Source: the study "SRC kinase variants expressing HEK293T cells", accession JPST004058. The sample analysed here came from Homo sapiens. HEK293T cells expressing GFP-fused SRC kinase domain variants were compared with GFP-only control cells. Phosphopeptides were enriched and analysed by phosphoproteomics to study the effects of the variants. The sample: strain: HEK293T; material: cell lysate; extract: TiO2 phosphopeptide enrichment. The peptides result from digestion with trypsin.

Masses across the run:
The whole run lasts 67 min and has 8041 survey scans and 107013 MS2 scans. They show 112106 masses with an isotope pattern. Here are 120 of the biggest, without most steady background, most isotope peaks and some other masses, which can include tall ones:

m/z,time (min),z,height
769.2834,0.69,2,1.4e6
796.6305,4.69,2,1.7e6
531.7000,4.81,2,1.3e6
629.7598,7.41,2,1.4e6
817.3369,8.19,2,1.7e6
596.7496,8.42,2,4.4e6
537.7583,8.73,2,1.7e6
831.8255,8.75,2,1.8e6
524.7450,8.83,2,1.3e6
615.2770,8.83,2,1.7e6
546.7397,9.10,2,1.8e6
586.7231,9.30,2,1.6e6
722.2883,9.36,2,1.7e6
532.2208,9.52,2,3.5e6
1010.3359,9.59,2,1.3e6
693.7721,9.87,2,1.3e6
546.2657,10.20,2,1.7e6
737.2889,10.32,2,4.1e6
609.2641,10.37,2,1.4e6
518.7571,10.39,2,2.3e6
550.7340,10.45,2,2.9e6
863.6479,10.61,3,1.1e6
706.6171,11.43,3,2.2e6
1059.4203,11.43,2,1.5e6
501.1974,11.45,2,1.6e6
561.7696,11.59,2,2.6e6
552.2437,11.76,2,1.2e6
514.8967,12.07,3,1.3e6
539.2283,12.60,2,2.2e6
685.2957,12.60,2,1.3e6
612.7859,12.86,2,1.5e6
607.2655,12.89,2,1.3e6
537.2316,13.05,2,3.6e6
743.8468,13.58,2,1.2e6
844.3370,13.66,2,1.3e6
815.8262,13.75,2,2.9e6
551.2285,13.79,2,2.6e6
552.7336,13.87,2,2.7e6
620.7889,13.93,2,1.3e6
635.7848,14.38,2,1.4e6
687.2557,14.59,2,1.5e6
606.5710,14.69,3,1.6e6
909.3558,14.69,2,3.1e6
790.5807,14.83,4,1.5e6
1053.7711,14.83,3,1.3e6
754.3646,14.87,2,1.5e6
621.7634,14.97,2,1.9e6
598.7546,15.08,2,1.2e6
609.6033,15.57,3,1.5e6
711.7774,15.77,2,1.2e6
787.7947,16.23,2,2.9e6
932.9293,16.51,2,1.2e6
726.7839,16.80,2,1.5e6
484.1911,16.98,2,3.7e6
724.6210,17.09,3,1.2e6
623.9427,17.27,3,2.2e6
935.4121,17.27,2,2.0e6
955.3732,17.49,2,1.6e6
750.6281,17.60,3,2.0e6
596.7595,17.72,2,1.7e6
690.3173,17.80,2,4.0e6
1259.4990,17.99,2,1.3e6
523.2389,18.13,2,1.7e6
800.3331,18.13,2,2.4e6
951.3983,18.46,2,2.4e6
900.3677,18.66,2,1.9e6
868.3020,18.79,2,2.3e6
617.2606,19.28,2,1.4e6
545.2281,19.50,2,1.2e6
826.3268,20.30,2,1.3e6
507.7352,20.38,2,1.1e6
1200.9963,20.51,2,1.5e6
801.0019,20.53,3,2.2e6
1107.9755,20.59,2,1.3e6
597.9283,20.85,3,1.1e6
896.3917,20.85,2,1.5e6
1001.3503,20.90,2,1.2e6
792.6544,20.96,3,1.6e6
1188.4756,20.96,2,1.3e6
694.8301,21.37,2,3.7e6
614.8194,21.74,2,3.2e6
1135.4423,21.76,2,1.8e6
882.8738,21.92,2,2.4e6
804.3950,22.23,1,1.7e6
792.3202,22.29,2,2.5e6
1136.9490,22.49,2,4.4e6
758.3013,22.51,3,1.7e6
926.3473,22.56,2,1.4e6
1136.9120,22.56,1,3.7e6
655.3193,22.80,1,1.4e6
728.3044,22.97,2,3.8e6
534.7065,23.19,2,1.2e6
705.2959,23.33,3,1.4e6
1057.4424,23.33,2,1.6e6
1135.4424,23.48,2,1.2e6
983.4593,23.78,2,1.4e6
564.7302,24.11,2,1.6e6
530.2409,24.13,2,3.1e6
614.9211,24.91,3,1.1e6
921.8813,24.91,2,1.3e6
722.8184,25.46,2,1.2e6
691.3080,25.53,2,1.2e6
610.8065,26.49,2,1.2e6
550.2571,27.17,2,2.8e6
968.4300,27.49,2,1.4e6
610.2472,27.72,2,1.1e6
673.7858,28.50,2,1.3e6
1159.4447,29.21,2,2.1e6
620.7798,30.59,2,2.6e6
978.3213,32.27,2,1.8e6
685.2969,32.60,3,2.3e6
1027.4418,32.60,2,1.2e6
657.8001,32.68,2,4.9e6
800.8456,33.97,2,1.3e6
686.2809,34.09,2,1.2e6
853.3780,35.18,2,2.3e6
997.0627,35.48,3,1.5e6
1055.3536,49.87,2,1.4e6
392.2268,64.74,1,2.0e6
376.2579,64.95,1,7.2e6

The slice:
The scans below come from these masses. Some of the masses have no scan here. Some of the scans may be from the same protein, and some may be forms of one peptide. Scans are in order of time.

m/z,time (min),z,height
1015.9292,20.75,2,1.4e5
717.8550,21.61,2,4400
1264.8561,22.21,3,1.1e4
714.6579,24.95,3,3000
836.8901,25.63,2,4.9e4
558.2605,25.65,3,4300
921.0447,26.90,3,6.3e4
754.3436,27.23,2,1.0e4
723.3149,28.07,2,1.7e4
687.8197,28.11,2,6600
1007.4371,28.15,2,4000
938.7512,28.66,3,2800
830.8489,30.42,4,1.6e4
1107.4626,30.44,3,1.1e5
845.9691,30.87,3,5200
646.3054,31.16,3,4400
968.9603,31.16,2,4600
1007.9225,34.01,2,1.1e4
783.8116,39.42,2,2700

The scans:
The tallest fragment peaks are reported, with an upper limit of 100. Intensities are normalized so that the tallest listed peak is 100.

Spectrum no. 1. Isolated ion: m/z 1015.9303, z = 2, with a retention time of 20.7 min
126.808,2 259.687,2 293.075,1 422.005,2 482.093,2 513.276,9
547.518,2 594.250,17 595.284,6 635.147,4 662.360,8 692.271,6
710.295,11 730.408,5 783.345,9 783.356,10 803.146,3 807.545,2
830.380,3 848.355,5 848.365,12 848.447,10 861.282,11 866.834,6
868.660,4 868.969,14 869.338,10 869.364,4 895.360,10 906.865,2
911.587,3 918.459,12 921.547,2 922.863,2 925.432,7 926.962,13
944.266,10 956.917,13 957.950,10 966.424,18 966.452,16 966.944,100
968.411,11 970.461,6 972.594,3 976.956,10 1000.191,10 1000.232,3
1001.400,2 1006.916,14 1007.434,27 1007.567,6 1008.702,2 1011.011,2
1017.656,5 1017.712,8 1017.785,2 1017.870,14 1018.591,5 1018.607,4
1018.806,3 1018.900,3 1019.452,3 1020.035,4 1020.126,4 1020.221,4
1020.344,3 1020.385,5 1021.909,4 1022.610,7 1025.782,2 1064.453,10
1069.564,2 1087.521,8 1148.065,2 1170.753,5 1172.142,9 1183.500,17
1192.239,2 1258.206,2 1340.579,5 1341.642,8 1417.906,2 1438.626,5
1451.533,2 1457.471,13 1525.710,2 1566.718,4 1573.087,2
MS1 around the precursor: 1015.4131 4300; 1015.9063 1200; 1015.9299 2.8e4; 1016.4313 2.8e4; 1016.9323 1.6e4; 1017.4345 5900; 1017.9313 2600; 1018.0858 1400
ID: AGLGS(ph)PERPPKT(ph)S(ph)PGSPR (confidence 35%); else AGLGS(ph)PERPPKTS(ph)PGS(ph)PR (confidence 25%)
Positional isomers that this scan does not fully resolve.
From: Coiled-coil domain-containing protein 86 (CCDC86, Q9H6F5), if the peptide is right
Assignments for the first candidate: 513.276 [y(5)]; 692.271 [b(7)]; 783.345 [y(13) 2+]; 848.365 [b(8)]; 861.282 [y(7)]; 866.834 [y(14) 2+]; 895.360 [y(15) 2+]; 966.944 [p-H3PO4 2+]; 1006.916 [p-H2O 2+]; 1007.434 [p-NH3 2+]; 1183.500 [y(10)]

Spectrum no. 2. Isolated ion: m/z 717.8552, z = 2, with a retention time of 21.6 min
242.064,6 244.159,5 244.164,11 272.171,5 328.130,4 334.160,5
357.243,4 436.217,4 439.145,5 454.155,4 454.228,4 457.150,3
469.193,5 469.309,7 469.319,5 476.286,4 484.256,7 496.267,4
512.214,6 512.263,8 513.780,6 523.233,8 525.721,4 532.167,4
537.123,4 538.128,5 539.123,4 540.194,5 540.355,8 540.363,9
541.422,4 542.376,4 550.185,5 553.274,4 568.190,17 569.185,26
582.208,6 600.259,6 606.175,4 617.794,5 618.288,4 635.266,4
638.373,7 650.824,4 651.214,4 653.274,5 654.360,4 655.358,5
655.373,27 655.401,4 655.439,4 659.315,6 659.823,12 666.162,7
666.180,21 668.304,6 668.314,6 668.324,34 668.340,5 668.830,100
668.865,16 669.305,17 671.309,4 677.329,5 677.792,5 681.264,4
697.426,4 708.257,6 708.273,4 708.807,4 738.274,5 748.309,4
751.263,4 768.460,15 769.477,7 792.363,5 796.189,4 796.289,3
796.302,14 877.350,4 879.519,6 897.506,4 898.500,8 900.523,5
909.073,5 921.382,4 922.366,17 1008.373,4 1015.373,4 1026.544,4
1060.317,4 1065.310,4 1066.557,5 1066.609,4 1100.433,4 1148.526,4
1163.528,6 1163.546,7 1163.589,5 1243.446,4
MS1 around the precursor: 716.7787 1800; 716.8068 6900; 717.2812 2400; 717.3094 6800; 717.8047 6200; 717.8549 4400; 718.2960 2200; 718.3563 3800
ID: SILAKPSSS(ph)PDPR (confidence 80%); else SILAKPSS(ph)SPDPR (confidence 5%)
Positional isomers that this scan does not fully resolve.
From: Death-inducer obliterator 1 (DIDO1, Q9BTC0)
Assignments for the first candidate: 272.171 [y(2)]; 484.256 [y(4)]; 512.263 [y(10)-H3PO4 2+]; 553.274 [y(5)-H3PO4]; 617.794 [y(11) 2+]; 668.865 [p-H3PO4 2+]; 697.426 [b(7)]; 738.274 [y(6)]; 922.366 [y(8)]; 1163.528 [b(11)]

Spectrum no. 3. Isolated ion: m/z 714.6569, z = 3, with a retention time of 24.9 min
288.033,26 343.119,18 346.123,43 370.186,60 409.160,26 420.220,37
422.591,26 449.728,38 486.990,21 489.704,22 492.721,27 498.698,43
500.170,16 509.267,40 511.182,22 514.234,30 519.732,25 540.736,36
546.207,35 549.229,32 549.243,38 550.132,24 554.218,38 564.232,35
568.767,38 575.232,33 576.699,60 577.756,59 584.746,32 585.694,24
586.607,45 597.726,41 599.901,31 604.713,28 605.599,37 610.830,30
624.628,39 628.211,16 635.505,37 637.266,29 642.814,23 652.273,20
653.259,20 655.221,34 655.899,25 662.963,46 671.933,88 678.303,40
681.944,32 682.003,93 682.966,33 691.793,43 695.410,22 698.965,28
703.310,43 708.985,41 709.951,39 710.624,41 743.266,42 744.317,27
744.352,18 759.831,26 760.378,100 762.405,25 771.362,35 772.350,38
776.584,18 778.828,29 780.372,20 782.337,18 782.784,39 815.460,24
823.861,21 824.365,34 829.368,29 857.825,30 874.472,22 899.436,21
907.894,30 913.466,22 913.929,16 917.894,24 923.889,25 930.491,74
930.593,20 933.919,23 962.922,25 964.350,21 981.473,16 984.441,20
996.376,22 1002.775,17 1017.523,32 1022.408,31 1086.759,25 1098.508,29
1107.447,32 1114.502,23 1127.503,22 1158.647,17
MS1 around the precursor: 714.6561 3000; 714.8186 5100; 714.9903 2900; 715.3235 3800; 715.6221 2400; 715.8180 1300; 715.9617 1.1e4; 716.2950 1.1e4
ID: KELS(ph)QNTDESGLNDEAIAK (confidence 60%); else KELSQNT(ph)DESGLNDEAIAK (confidence 30%)
Positional isomers that this scan does not fully resolve.
From: Replication factor C subunit 1 (RFC1, P35251)
Assignments for the first candidate: 346.123 [int TDE]; 489.704 [b(8)-H2O 2+]; 498.698 [b(8) 2+]; 509.267 [y(10) 2+]; 514.234 [b(9)-H3PO4 2+]; 554.218 [b(9)-H2O 2+]; 597.726 [b(10)-H2O 2+]; 642.814 [b(12)-H3PO4 2+]; 682.003 [p-H3PO4 3+]; 691.793 [b(12) 2+]; 708.985 [p-NH3 3+]; 760.378 [y(7)]; 913.466 [y(9)-NH3]; 913.929 [b(17)-H3PO4 2+]; 930.491 [y(9)]; 933.919 [y(17)-H2O 2+]; 962.922 [b(17) 2+]; 1017.523 [y(10)]; 1107.447 [b(9)-H2O]; 1114.502 [b(10)-H3PO4]

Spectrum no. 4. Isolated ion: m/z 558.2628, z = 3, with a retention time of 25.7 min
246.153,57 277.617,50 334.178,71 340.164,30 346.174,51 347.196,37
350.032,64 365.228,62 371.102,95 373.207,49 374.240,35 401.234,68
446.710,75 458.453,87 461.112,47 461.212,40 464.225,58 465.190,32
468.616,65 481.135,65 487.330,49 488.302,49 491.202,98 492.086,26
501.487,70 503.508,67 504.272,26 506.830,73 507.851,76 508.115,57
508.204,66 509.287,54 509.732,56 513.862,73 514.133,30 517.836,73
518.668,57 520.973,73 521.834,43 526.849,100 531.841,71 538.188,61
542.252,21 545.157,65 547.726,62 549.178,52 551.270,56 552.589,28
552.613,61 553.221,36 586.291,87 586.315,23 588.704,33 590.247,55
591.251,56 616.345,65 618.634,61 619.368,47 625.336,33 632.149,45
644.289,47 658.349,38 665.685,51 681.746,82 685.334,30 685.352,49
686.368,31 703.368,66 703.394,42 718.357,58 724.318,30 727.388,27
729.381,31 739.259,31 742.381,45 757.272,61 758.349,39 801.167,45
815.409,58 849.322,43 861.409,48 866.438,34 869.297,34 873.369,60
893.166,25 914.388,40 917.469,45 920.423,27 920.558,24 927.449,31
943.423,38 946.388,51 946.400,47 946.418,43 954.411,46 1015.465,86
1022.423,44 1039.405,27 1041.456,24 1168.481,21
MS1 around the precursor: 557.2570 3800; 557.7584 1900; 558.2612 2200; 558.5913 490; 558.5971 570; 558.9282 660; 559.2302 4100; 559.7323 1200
ID: ARQEELY(ph)SELQAR (confidence 85%)
From: Plectin (PLEC, Q15149)
Assignments: 246.153 [y(2)]; 465.190 [y(7)-NH3 2+]; 552.589 [p-NH3 3+]; 616.345 [y(5)]; 685.352 [y(6)-H2O]; 703.368 [y(6)]; 727.388 [b(6)]; 946.400 [y(7)]; 1039.405 [b(8)-H2O]; 1041.456 [y(8)-H2O]; 1168.481 [b(9)-H2O]

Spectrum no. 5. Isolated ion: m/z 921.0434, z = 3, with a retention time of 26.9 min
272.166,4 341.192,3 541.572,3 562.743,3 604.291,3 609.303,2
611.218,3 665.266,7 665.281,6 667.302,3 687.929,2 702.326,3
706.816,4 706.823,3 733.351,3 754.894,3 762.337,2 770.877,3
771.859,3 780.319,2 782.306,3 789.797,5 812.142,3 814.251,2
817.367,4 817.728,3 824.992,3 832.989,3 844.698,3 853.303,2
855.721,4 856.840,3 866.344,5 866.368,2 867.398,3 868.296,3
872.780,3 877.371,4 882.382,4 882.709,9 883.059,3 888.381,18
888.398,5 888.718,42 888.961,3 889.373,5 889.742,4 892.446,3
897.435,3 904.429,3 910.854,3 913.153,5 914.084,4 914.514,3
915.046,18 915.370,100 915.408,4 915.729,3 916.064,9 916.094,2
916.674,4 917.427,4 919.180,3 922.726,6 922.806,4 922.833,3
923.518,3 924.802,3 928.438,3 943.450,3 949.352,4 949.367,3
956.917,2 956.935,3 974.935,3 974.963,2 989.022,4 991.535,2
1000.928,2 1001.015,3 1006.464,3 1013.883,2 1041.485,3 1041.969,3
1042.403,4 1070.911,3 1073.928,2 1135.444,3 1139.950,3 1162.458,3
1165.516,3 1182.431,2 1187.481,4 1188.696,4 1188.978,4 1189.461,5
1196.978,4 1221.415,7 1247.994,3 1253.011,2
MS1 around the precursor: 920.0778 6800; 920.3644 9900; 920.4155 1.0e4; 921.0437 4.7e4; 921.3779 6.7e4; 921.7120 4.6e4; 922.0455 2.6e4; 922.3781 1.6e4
ID: none found

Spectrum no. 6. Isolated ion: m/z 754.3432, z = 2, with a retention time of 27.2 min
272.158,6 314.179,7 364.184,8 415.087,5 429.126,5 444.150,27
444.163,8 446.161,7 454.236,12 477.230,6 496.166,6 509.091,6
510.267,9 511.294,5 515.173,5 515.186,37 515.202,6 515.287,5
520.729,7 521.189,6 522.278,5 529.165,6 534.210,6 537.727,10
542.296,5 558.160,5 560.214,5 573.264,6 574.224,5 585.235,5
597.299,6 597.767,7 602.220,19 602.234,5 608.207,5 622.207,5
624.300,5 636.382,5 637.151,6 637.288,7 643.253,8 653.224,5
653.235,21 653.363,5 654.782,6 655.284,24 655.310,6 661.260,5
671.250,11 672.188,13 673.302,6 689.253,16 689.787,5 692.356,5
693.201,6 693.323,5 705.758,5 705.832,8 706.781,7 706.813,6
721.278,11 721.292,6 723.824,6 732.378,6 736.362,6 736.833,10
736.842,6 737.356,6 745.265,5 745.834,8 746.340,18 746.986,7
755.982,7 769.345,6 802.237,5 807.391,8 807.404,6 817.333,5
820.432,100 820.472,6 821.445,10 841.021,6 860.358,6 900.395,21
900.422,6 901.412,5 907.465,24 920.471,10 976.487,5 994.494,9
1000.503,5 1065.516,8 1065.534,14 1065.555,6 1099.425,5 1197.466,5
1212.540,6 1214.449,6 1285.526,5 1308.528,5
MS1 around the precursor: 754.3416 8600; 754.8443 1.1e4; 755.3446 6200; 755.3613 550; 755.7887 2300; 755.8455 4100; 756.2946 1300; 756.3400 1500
ID: S(ph)KYEIAVETEMK (confidence 55%); else SKY(ph)EIAVETEMK (confidence 30%)
Positional isomers that this scan does not fully resolve.
From: Replication factor C subunit 1 (RFC1, P35251)
Assignments for the first candidate: 637.288 [y(5)]; 736.362 [y(6)]; 745.834 [p-NH3 2+]; 807.391 [y(7)]; 920.471 [y(8)]; 1212.540 [b(10)-H2O]

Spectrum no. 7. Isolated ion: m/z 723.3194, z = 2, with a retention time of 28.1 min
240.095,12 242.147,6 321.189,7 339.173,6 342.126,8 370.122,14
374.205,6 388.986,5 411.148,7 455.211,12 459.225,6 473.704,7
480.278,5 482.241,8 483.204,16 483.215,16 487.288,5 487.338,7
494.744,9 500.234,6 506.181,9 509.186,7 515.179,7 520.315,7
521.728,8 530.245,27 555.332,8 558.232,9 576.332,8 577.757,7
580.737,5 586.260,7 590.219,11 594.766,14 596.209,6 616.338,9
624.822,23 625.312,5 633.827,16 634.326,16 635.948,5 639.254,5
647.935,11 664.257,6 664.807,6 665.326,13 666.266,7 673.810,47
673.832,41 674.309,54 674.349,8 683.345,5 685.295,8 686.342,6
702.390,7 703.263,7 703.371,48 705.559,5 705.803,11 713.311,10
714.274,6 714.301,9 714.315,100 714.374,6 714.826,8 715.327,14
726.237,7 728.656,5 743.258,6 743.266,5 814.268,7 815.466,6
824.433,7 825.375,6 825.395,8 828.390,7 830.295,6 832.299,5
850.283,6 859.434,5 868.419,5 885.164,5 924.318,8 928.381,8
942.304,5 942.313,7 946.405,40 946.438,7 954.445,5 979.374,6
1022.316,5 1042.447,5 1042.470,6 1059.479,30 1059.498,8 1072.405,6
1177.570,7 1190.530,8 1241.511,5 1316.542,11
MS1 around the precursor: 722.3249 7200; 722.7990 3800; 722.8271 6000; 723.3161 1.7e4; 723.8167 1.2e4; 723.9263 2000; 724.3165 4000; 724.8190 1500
Compared with scan 4, this peptide measures about 227.14 Da lighter. Recurring here: that scan's y(5), y(6) and y(7). Moved by the same mass: scan 4's b(6) to 500.234 (b(4) here).
ID: QEELY(ph)SELQAR (confidence 99%)
From: Plectin (PLEC, Q15149)
Assignments: 240.095 [b(2)-H2O]; 370.122 [b(3)-NH3]; 473.704 [y(7) 2+]; 483.204 [b(4)-NH3]; 500.234 [b(4)]; 521.728 [y(8)-NH3 2+]; 530.245 [y(8) 2+]; 586.260 [y(9)-NH3 2+]; 594.766 [y(9) 2+]; 616.338 [y(5)]; 686.342 [y(6)-NH3]; 703.371 [y(6)]; 714.315 [p-H2O 2+]; 726.237 [b(5)-NH3]; 743.266 [b(5)]; 830.295 [b(6)]; 928.381 [y(7)-H2O]; 942.313 [b(7)-NH3]; 946.405 [y(7)]; 1042.470 [y(8)-NH3]; 1059.479 [y(8)]

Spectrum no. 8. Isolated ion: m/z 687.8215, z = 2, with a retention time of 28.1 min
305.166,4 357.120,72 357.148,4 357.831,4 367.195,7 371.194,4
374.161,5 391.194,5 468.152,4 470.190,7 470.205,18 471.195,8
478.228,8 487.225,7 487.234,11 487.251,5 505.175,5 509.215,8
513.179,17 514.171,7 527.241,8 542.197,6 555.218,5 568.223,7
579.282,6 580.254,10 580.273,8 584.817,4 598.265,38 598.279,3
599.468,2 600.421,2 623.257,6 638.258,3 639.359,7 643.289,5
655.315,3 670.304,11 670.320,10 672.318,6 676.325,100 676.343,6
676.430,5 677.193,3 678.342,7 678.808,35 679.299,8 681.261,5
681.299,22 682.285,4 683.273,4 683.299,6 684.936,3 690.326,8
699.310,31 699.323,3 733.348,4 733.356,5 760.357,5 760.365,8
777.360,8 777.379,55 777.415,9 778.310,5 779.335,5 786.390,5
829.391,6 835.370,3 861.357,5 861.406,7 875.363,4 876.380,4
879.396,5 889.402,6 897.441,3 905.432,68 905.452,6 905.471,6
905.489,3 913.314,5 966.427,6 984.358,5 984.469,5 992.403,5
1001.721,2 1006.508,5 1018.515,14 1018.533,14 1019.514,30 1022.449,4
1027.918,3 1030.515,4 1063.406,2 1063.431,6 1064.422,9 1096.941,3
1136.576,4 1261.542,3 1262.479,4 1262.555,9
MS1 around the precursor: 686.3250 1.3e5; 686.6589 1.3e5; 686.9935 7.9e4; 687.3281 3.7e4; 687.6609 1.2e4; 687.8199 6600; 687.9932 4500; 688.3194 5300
ID: LY(ph)LQTPTSSER (confidence 99%)
From: Ankyrin-2 (ANK2, Q01484)
Assignments: 357.120 [b(2)]; 391.194 [y(3)]; 470.205 [b(3)]; 478.228 [y(4)]; 580.254 [b(4)-H2O]; 598.265 [b(4)]; 676.325 [y(6)]; 678.808 [p-H2O 2+]; 679.299 [p-NH3 2+]; 681.299 [b(5)-H2O]; 682.285 [b(5)-NH3]; 699.310 [b(5)]; 760.357 [y(7)-NH3]; 777.379 [y(7)]; 779.335 [b(6)-NH3]; 879.396 [b(7)-H2O]; 905.432 [y(8)]; 966.427 [b(8)-H2O]; 1018.515 [y(9)]; 1261.542 [y(10)]

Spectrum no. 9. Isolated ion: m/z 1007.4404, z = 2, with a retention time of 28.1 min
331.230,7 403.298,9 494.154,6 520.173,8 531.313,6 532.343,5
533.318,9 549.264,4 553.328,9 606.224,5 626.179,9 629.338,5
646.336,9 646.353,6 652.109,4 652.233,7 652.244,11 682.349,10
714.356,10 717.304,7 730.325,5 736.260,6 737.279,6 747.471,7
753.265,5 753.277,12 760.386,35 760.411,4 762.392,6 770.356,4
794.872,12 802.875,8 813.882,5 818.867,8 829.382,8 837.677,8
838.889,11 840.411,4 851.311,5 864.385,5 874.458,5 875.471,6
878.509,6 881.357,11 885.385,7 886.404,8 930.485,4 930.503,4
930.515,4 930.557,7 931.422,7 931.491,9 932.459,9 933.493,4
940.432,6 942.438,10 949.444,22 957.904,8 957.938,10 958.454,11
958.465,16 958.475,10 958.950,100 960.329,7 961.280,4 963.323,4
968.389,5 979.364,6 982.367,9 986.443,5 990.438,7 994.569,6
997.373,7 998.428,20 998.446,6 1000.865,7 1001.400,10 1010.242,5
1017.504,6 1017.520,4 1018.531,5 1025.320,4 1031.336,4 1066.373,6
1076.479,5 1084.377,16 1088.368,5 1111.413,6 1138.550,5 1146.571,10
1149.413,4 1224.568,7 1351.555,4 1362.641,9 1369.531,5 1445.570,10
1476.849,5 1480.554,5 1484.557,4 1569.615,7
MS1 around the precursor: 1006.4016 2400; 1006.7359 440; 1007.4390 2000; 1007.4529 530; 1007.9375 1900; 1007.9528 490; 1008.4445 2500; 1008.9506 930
ID: ELS(ph)QNTDESGLNDEAIAK (confidence 99%)
From: Replication factor C subunit 1 (RFC1, P35251)
Assignments: 331.230 [y(3)]; 520.173 [b(4)-H2O]; 531.313 [y(5)]; 646.336 [y(6)]; 652.233 [b(5)]; 730.325 [y(14)-NH3 2+]; 736.260 [b(6)-NH3]; 753.277 [b(6)]; 760.386 [y(7)]; 802.875 [y(15) 2+]; 930.485 [y(9)]; 958.454 [p-H3PO4 2+]; 998.428 [p-H2O 2+]; 1017.520 [y(10)]; 1018.531 [y(10) isotope]; 1066.373 [b(9)-H2O]; 1084.377 [b(9)]; 1146.571 [y(11)]; 1362.641 [y(13)]

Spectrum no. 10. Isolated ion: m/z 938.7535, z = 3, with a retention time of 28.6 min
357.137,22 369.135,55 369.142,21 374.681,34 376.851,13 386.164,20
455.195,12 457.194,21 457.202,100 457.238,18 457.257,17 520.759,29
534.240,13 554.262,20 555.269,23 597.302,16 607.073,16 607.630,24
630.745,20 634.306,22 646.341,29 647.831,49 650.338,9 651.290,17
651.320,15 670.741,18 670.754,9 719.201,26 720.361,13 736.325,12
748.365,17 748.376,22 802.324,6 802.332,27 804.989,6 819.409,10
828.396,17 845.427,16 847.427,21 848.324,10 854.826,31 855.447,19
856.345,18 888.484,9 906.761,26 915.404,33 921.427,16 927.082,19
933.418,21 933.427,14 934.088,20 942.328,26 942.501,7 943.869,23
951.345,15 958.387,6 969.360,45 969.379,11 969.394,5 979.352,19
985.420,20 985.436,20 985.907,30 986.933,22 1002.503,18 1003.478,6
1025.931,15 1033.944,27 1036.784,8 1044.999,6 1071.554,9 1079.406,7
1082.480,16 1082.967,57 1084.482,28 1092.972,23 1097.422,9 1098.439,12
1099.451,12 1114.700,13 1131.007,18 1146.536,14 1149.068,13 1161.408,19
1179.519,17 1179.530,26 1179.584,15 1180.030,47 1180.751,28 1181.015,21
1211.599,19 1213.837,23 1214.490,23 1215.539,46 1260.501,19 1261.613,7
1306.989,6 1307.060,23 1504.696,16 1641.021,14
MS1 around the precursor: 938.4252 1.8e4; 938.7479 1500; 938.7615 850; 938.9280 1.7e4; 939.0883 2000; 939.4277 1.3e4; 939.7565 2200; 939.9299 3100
ID: QQEAPPPPPPATTQNYQDSY(ph)SYVR (confidence 55%); else QQEAPPPPPPATTQNYQDSYSY(ph)VR (confidence 25%)
Positional isomers that this scan does not fully resolve.
From: Zinc finger RNA-binding protein (ZFR, Q96KR1)
Assignments for the first candidate: 369.142 [b(3)-NH3]; 386.164 [b(3)]; 457.202 [b(4)]; 554.262 [b(5)]; 630.745 [y(9) 2+]; 651.320 [b(6)]; 748.365 [b(7)]; 802.324 [y(12) 2+]; 828.396 [b(8)-NH3]; 845.427 [b(8)]; 951.345 [y(7)-H2O]; 969.379 [y(7)]; 985.420 [y(16) 2+]; 1033.944 [y(17) 2+]; 1079.406 [y(8)-H2O]; 1082.480 [y(18) 2+]; 1097.422 [y(8)]; 1131.007 [y(19) 2+]; 1179.530 [y(20) 2+]; 1180.030 [y(20) 2+ isotope]; 1211.599 [b(12)]; 1260.501 [y(9)]

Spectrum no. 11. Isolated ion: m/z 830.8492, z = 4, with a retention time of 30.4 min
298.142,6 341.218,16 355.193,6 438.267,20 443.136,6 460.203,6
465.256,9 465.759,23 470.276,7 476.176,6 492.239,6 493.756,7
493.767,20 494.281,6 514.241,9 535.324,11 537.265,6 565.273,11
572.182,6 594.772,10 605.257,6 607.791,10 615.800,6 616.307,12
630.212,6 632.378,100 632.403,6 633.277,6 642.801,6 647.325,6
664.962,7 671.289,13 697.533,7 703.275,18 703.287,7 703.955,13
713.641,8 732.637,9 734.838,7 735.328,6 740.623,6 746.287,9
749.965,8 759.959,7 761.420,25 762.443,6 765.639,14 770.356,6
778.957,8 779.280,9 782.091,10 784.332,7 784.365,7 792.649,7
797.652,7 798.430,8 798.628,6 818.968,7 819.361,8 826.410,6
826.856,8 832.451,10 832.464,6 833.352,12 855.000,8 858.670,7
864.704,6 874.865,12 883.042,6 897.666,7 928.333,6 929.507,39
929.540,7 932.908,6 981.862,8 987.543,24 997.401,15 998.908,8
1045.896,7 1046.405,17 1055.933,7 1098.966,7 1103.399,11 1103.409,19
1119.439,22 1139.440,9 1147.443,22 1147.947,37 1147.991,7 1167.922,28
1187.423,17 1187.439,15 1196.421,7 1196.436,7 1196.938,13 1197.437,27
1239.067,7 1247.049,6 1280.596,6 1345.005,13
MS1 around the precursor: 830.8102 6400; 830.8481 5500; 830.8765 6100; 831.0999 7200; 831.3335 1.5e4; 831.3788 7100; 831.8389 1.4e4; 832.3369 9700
ID: RADDFPVRDDPS(ph)DVT(ph)DEDEGPAEPPPPPK (confidence 99%)
From: Rab-like protein 6 (RABL6, Q3YEC7)
Assignments: 341.218 [y(3)]; 438.267 [y(4)]; 465.256 [y(9) 2+]; 493.767 [y(10) 2+]; 535.324 [y(5)]; 605.257 [b(5)]; 615.800 [y(12) 2+]; 632.378 [y(6)]; 642.801 [b(11) 2+]; 734.838 [b(13)-H3PO4 2+]; 761.420 [y(7)]; 778.957 [b(19) 3+]; 784.365 [b(7)-NH3]; 832.451 [y(8)]; 833.352 [b(14) 2+]; 874.865 [b(15)-H3PO4 2+]; 929.507 [y(9)]; 1045.896 [b(17) 2+]; 1103.399 [b(18) 2+]; 1147.443 [b(20)-H3PO4 2+]; 1147.947 [b(20)-H3PO4 2+ isotope]; 1167.922 [b(19) 2+]; 1187.423 [b(20)-H2O 2+]; 1196.436 [b(20) 2+]; 1196.938 [b(20) 2+ isotope]; 1197.437 [b(20) 2+ 2nd isotope]; 1345.005 [b(23) 2+]

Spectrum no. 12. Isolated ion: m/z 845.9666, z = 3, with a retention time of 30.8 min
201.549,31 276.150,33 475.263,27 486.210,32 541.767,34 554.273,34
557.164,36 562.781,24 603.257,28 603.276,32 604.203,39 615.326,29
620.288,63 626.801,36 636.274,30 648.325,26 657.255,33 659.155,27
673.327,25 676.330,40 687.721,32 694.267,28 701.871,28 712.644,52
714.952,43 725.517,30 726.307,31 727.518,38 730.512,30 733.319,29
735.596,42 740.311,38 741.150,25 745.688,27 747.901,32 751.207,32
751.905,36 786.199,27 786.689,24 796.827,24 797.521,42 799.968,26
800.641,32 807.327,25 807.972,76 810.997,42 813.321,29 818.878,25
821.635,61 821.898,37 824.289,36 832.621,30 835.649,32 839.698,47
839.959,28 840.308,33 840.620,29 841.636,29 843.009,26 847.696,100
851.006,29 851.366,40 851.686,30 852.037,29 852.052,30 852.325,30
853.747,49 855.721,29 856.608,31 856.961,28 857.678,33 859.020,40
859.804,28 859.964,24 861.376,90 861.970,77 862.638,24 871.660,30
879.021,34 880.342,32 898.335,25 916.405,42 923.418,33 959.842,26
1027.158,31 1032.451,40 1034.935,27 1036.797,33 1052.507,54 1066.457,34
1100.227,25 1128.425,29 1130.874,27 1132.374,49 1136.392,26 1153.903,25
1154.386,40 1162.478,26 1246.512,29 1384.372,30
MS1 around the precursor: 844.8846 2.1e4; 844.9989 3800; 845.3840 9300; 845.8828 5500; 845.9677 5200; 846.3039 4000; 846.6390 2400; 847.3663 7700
ID: none found

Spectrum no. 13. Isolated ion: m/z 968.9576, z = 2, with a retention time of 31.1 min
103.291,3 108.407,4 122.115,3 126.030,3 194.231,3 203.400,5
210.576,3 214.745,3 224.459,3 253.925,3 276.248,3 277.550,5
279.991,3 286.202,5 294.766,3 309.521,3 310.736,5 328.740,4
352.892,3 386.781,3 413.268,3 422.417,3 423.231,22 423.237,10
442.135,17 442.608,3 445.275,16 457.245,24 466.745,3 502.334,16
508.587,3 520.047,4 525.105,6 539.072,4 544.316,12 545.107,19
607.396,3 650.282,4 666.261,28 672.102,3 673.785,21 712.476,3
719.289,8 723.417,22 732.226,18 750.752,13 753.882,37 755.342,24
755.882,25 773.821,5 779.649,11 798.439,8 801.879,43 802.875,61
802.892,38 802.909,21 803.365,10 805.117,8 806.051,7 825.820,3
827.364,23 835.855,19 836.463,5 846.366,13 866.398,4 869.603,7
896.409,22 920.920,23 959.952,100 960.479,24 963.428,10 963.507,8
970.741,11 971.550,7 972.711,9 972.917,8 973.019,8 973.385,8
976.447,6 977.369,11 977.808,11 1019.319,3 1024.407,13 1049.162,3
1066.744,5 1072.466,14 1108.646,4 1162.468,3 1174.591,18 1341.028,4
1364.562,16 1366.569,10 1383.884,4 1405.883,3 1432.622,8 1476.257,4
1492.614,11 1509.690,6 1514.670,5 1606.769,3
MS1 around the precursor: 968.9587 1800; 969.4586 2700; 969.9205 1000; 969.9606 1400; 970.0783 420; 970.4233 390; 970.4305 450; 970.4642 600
ID: HATIY(ph)PTEEELQAVQK (confidence 90%)
From: Zinc finger RNA-binding protein (ZFR, Q96KR1)
Assignments: 423.237 [b(4)]; 442.135 [int Y(ph)PT]; 445.275 [y(4)]; 666.261 [b(5)]; 673.785 [b(11)-H2O 2+]; 773.821 [b(13)-NH3 2+]; 798.439 [y(7)-NH3]; 959.952 [p-H2O 2+]; 1174.591 [y(10)]; 1364.562 [b(11)]; 1492.614 [b(12)]; 1514.670 [y(12)]

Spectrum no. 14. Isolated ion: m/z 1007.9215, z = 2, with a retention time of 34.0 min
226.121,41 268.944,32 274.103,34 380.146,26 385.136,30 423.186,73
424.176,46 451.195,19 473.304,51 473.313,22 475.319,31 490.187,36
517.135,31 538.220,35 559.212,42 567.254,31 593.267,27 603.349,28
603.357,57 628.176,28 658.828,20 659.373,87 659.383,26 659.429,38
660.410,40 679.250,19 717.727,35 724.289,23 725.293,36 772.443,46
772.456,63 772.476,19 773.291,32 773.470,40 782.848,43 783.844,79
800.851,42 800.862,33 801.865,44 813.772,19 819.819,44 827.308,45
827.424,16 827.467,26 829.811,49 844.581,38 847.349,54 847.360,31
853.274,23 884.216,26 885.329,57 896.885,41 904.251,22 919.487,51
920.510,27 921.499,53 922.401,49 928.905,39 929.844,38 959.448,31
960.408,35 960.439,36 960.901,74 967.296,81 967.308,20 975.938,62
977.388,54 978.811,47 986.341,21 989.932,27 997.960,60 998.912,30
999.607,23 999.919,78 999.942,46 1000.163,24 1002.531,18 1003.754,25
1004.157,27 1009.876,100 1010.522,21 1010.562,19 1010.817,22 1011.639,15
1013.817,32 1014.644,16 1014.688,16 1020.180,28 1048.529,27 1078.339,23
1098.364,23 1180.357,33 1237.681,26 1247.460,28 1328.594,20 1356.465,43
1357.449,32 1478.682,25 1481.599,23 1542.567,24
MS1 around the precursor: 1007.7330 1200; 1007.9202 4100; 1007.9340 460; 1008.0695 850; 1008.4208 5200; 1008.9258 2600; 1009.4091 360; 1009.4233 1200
ID: TGYESGEY(ph)EM(ox)LGEGLGVK (confidence 75%); else TGY(ph)ESGEYEM(ox)LGEGLGVK (confidence 10%)
Positional isomers that this scan does not fully resolve.
From: Dynactin subunit 2 (DCTN2, Q13561)
Assignments for the first candidate: 473.313 [y(5)]; 538.220 [b(5)]; 659.373 [y(7)]; 724.289 [b(7)]; 772.456 [y(8)]; 782.848 [y(14) 2+]; 847.360 [y(15) 2+]; 896.885 [y(16)-CH4SO 2+]; 919.487 [y(9)]; 928.905 [y(16) 2+]; 967.308 [b(8)]; 998.912 [p-H2O 2+]; 1048.529 [y(10)]; 1078.339 [b(9)-H2O]; 1356.465 [b(11)]

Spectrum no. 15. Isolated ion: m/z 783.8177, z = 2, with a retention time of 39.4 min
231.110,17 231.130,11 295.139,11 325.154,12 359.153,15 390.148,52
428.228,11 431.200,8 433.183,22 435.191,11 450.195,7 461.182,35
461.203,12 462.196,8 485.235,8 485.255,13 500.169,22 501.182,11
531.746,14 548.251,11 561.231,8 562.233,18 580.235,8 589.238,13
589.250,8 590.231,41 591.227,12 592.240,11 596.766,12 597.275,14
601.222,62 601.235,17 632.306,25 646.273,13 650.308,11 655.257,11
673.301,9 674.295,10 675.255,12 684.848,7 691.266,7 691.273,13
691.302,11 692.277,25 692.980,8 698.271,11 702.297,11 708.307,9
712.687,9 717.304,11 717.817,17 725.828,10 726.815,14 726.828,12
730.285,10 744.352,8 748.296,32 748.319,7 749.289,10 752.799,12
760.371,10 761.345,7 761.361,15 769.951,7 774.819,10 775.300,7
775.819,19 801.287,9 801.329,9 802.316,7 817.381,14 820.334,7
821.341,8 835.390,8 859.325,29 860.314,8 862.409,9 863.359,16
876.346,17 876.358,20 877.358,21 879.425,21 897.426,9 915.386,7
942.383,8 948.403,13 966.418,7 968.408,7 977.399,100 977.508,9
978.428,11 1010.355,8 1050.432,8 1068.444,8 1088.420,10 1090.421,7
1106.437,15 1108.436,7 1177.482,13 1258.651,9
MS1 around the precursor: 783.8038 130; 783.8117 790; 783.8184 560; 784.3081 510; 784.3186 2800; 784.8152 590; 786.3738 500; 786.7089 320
ID: (pyro)-QFMAETQFTS(ph)GEK (confidence 95%)
From: Caprin-1 (CAPRIN1, Q14444)
Assignments: 231.110 [a(2)]; 359.153 [int ETQ]; 390.148 [b(3)]; 461.182 [b(4)]; 500.169 [y(4)]; 562.233 [a(5)]; 580.235 [y(10)-H2O 2+]; 589.238 [y(10) 2+]; 590.231 [b(5)]; 601.222 [y(5)]; 650.308 [y(6)-H3PO4]; 691.273 [b(6)]; 730.285 [y(6)-H2O]; 748.296 [y(6)]; 774.819 [p-H2O 2+]; 775.300 [p-NH3 2+]; 801.329 [b(7)-H2O]; 802.316 [b(7)-NH3]; 859.325 [y(7)-NH3]; 876.346 [y(7)]; 879.425 [y(8)-H3PO4]; 948.403 [b(8)-H2O]; 966.418 [b(8)]; 977.399 [y(8)]; 1050.432 [b(9)-NH3]; 1088.420 [y(9)-H2O]; 1106.437 [y(9)]; 1177.482 [y(10)]

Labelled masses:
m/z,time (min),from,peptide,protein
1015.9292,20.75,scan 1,AGLGS(ph)PERPPKT(ph)S(ph)PGSPR (only a guess),"CCDC86, if the peptide is right"
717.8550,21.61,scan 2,SILAKPSSS(ph)PDPR (site uncertain),DIDO1
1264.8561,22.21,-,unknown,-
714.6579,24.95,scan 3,KELS(ph)QNTDESGLNDEAIAK (site uncertain),RFC1
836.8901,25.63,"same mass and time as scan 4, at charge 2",ARQEELY(ph)SELQAR,PLEC
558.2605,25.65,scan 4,ARQEELY(ph)SELQAR,PLEC
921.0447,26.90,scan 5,unknown,-
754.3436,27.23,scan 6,S(ph)KYEIAVETEMK (site uncertain),RFC1
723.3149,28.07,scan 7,QEELY(ph)SELQAR,PLEC
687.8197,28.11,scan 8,LY(ph)LQTPTSSER,ANK2
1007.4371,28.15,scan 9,ELS(ph)QNTDESGLNDEAIAK,RFC1
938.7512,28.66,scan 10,QQEAPPPPPPATTQNYQDSY(ph)SYVR (site uncertain),ZFR
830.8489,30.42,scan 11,RADDFPVRDDPS(ph)DVT(ph)DEDEGPAEPPPPPK,RABL6
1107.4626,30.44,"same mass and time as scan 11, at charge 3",RADDFPVRDDPS(ph)DVT(ph)DEDEGPAEPPPPPK,RABL6
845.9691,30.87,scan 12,unknown,-
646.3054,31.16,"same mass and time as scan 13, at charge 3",HATIY(ph)PTEEELQAVQK,ZFR
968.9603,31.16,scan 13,HATIY(ph)PTEEELQAVQK,ZFR
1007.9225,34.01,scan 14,TGYESGEY(ph)EM(ox)LGEGLGVK (site uncertain),DCTN2
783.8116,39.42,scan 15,(pyro)-QFMAETQFTS(ph)GEK,CAPRIN1

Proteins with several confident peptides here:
- Scans 3, 6 and 9: 3 peptides of Replication factor C subunit 1 (RFC1, P35251). These scans cover residues 187-205 and 487-498 of its 1148 residues.
- Scans 4 and 7: 2 peptides of Plectin (PLEC, Q15149). These scans cover residues 3356-3368 of its 4684 residues.
- Scans 10 and 13: 2 peptides of Zinc finger RNA-binding protein (ZFR, Q96KR1). These scans cover residues 124-147 and 731-746 of its 1074 residues.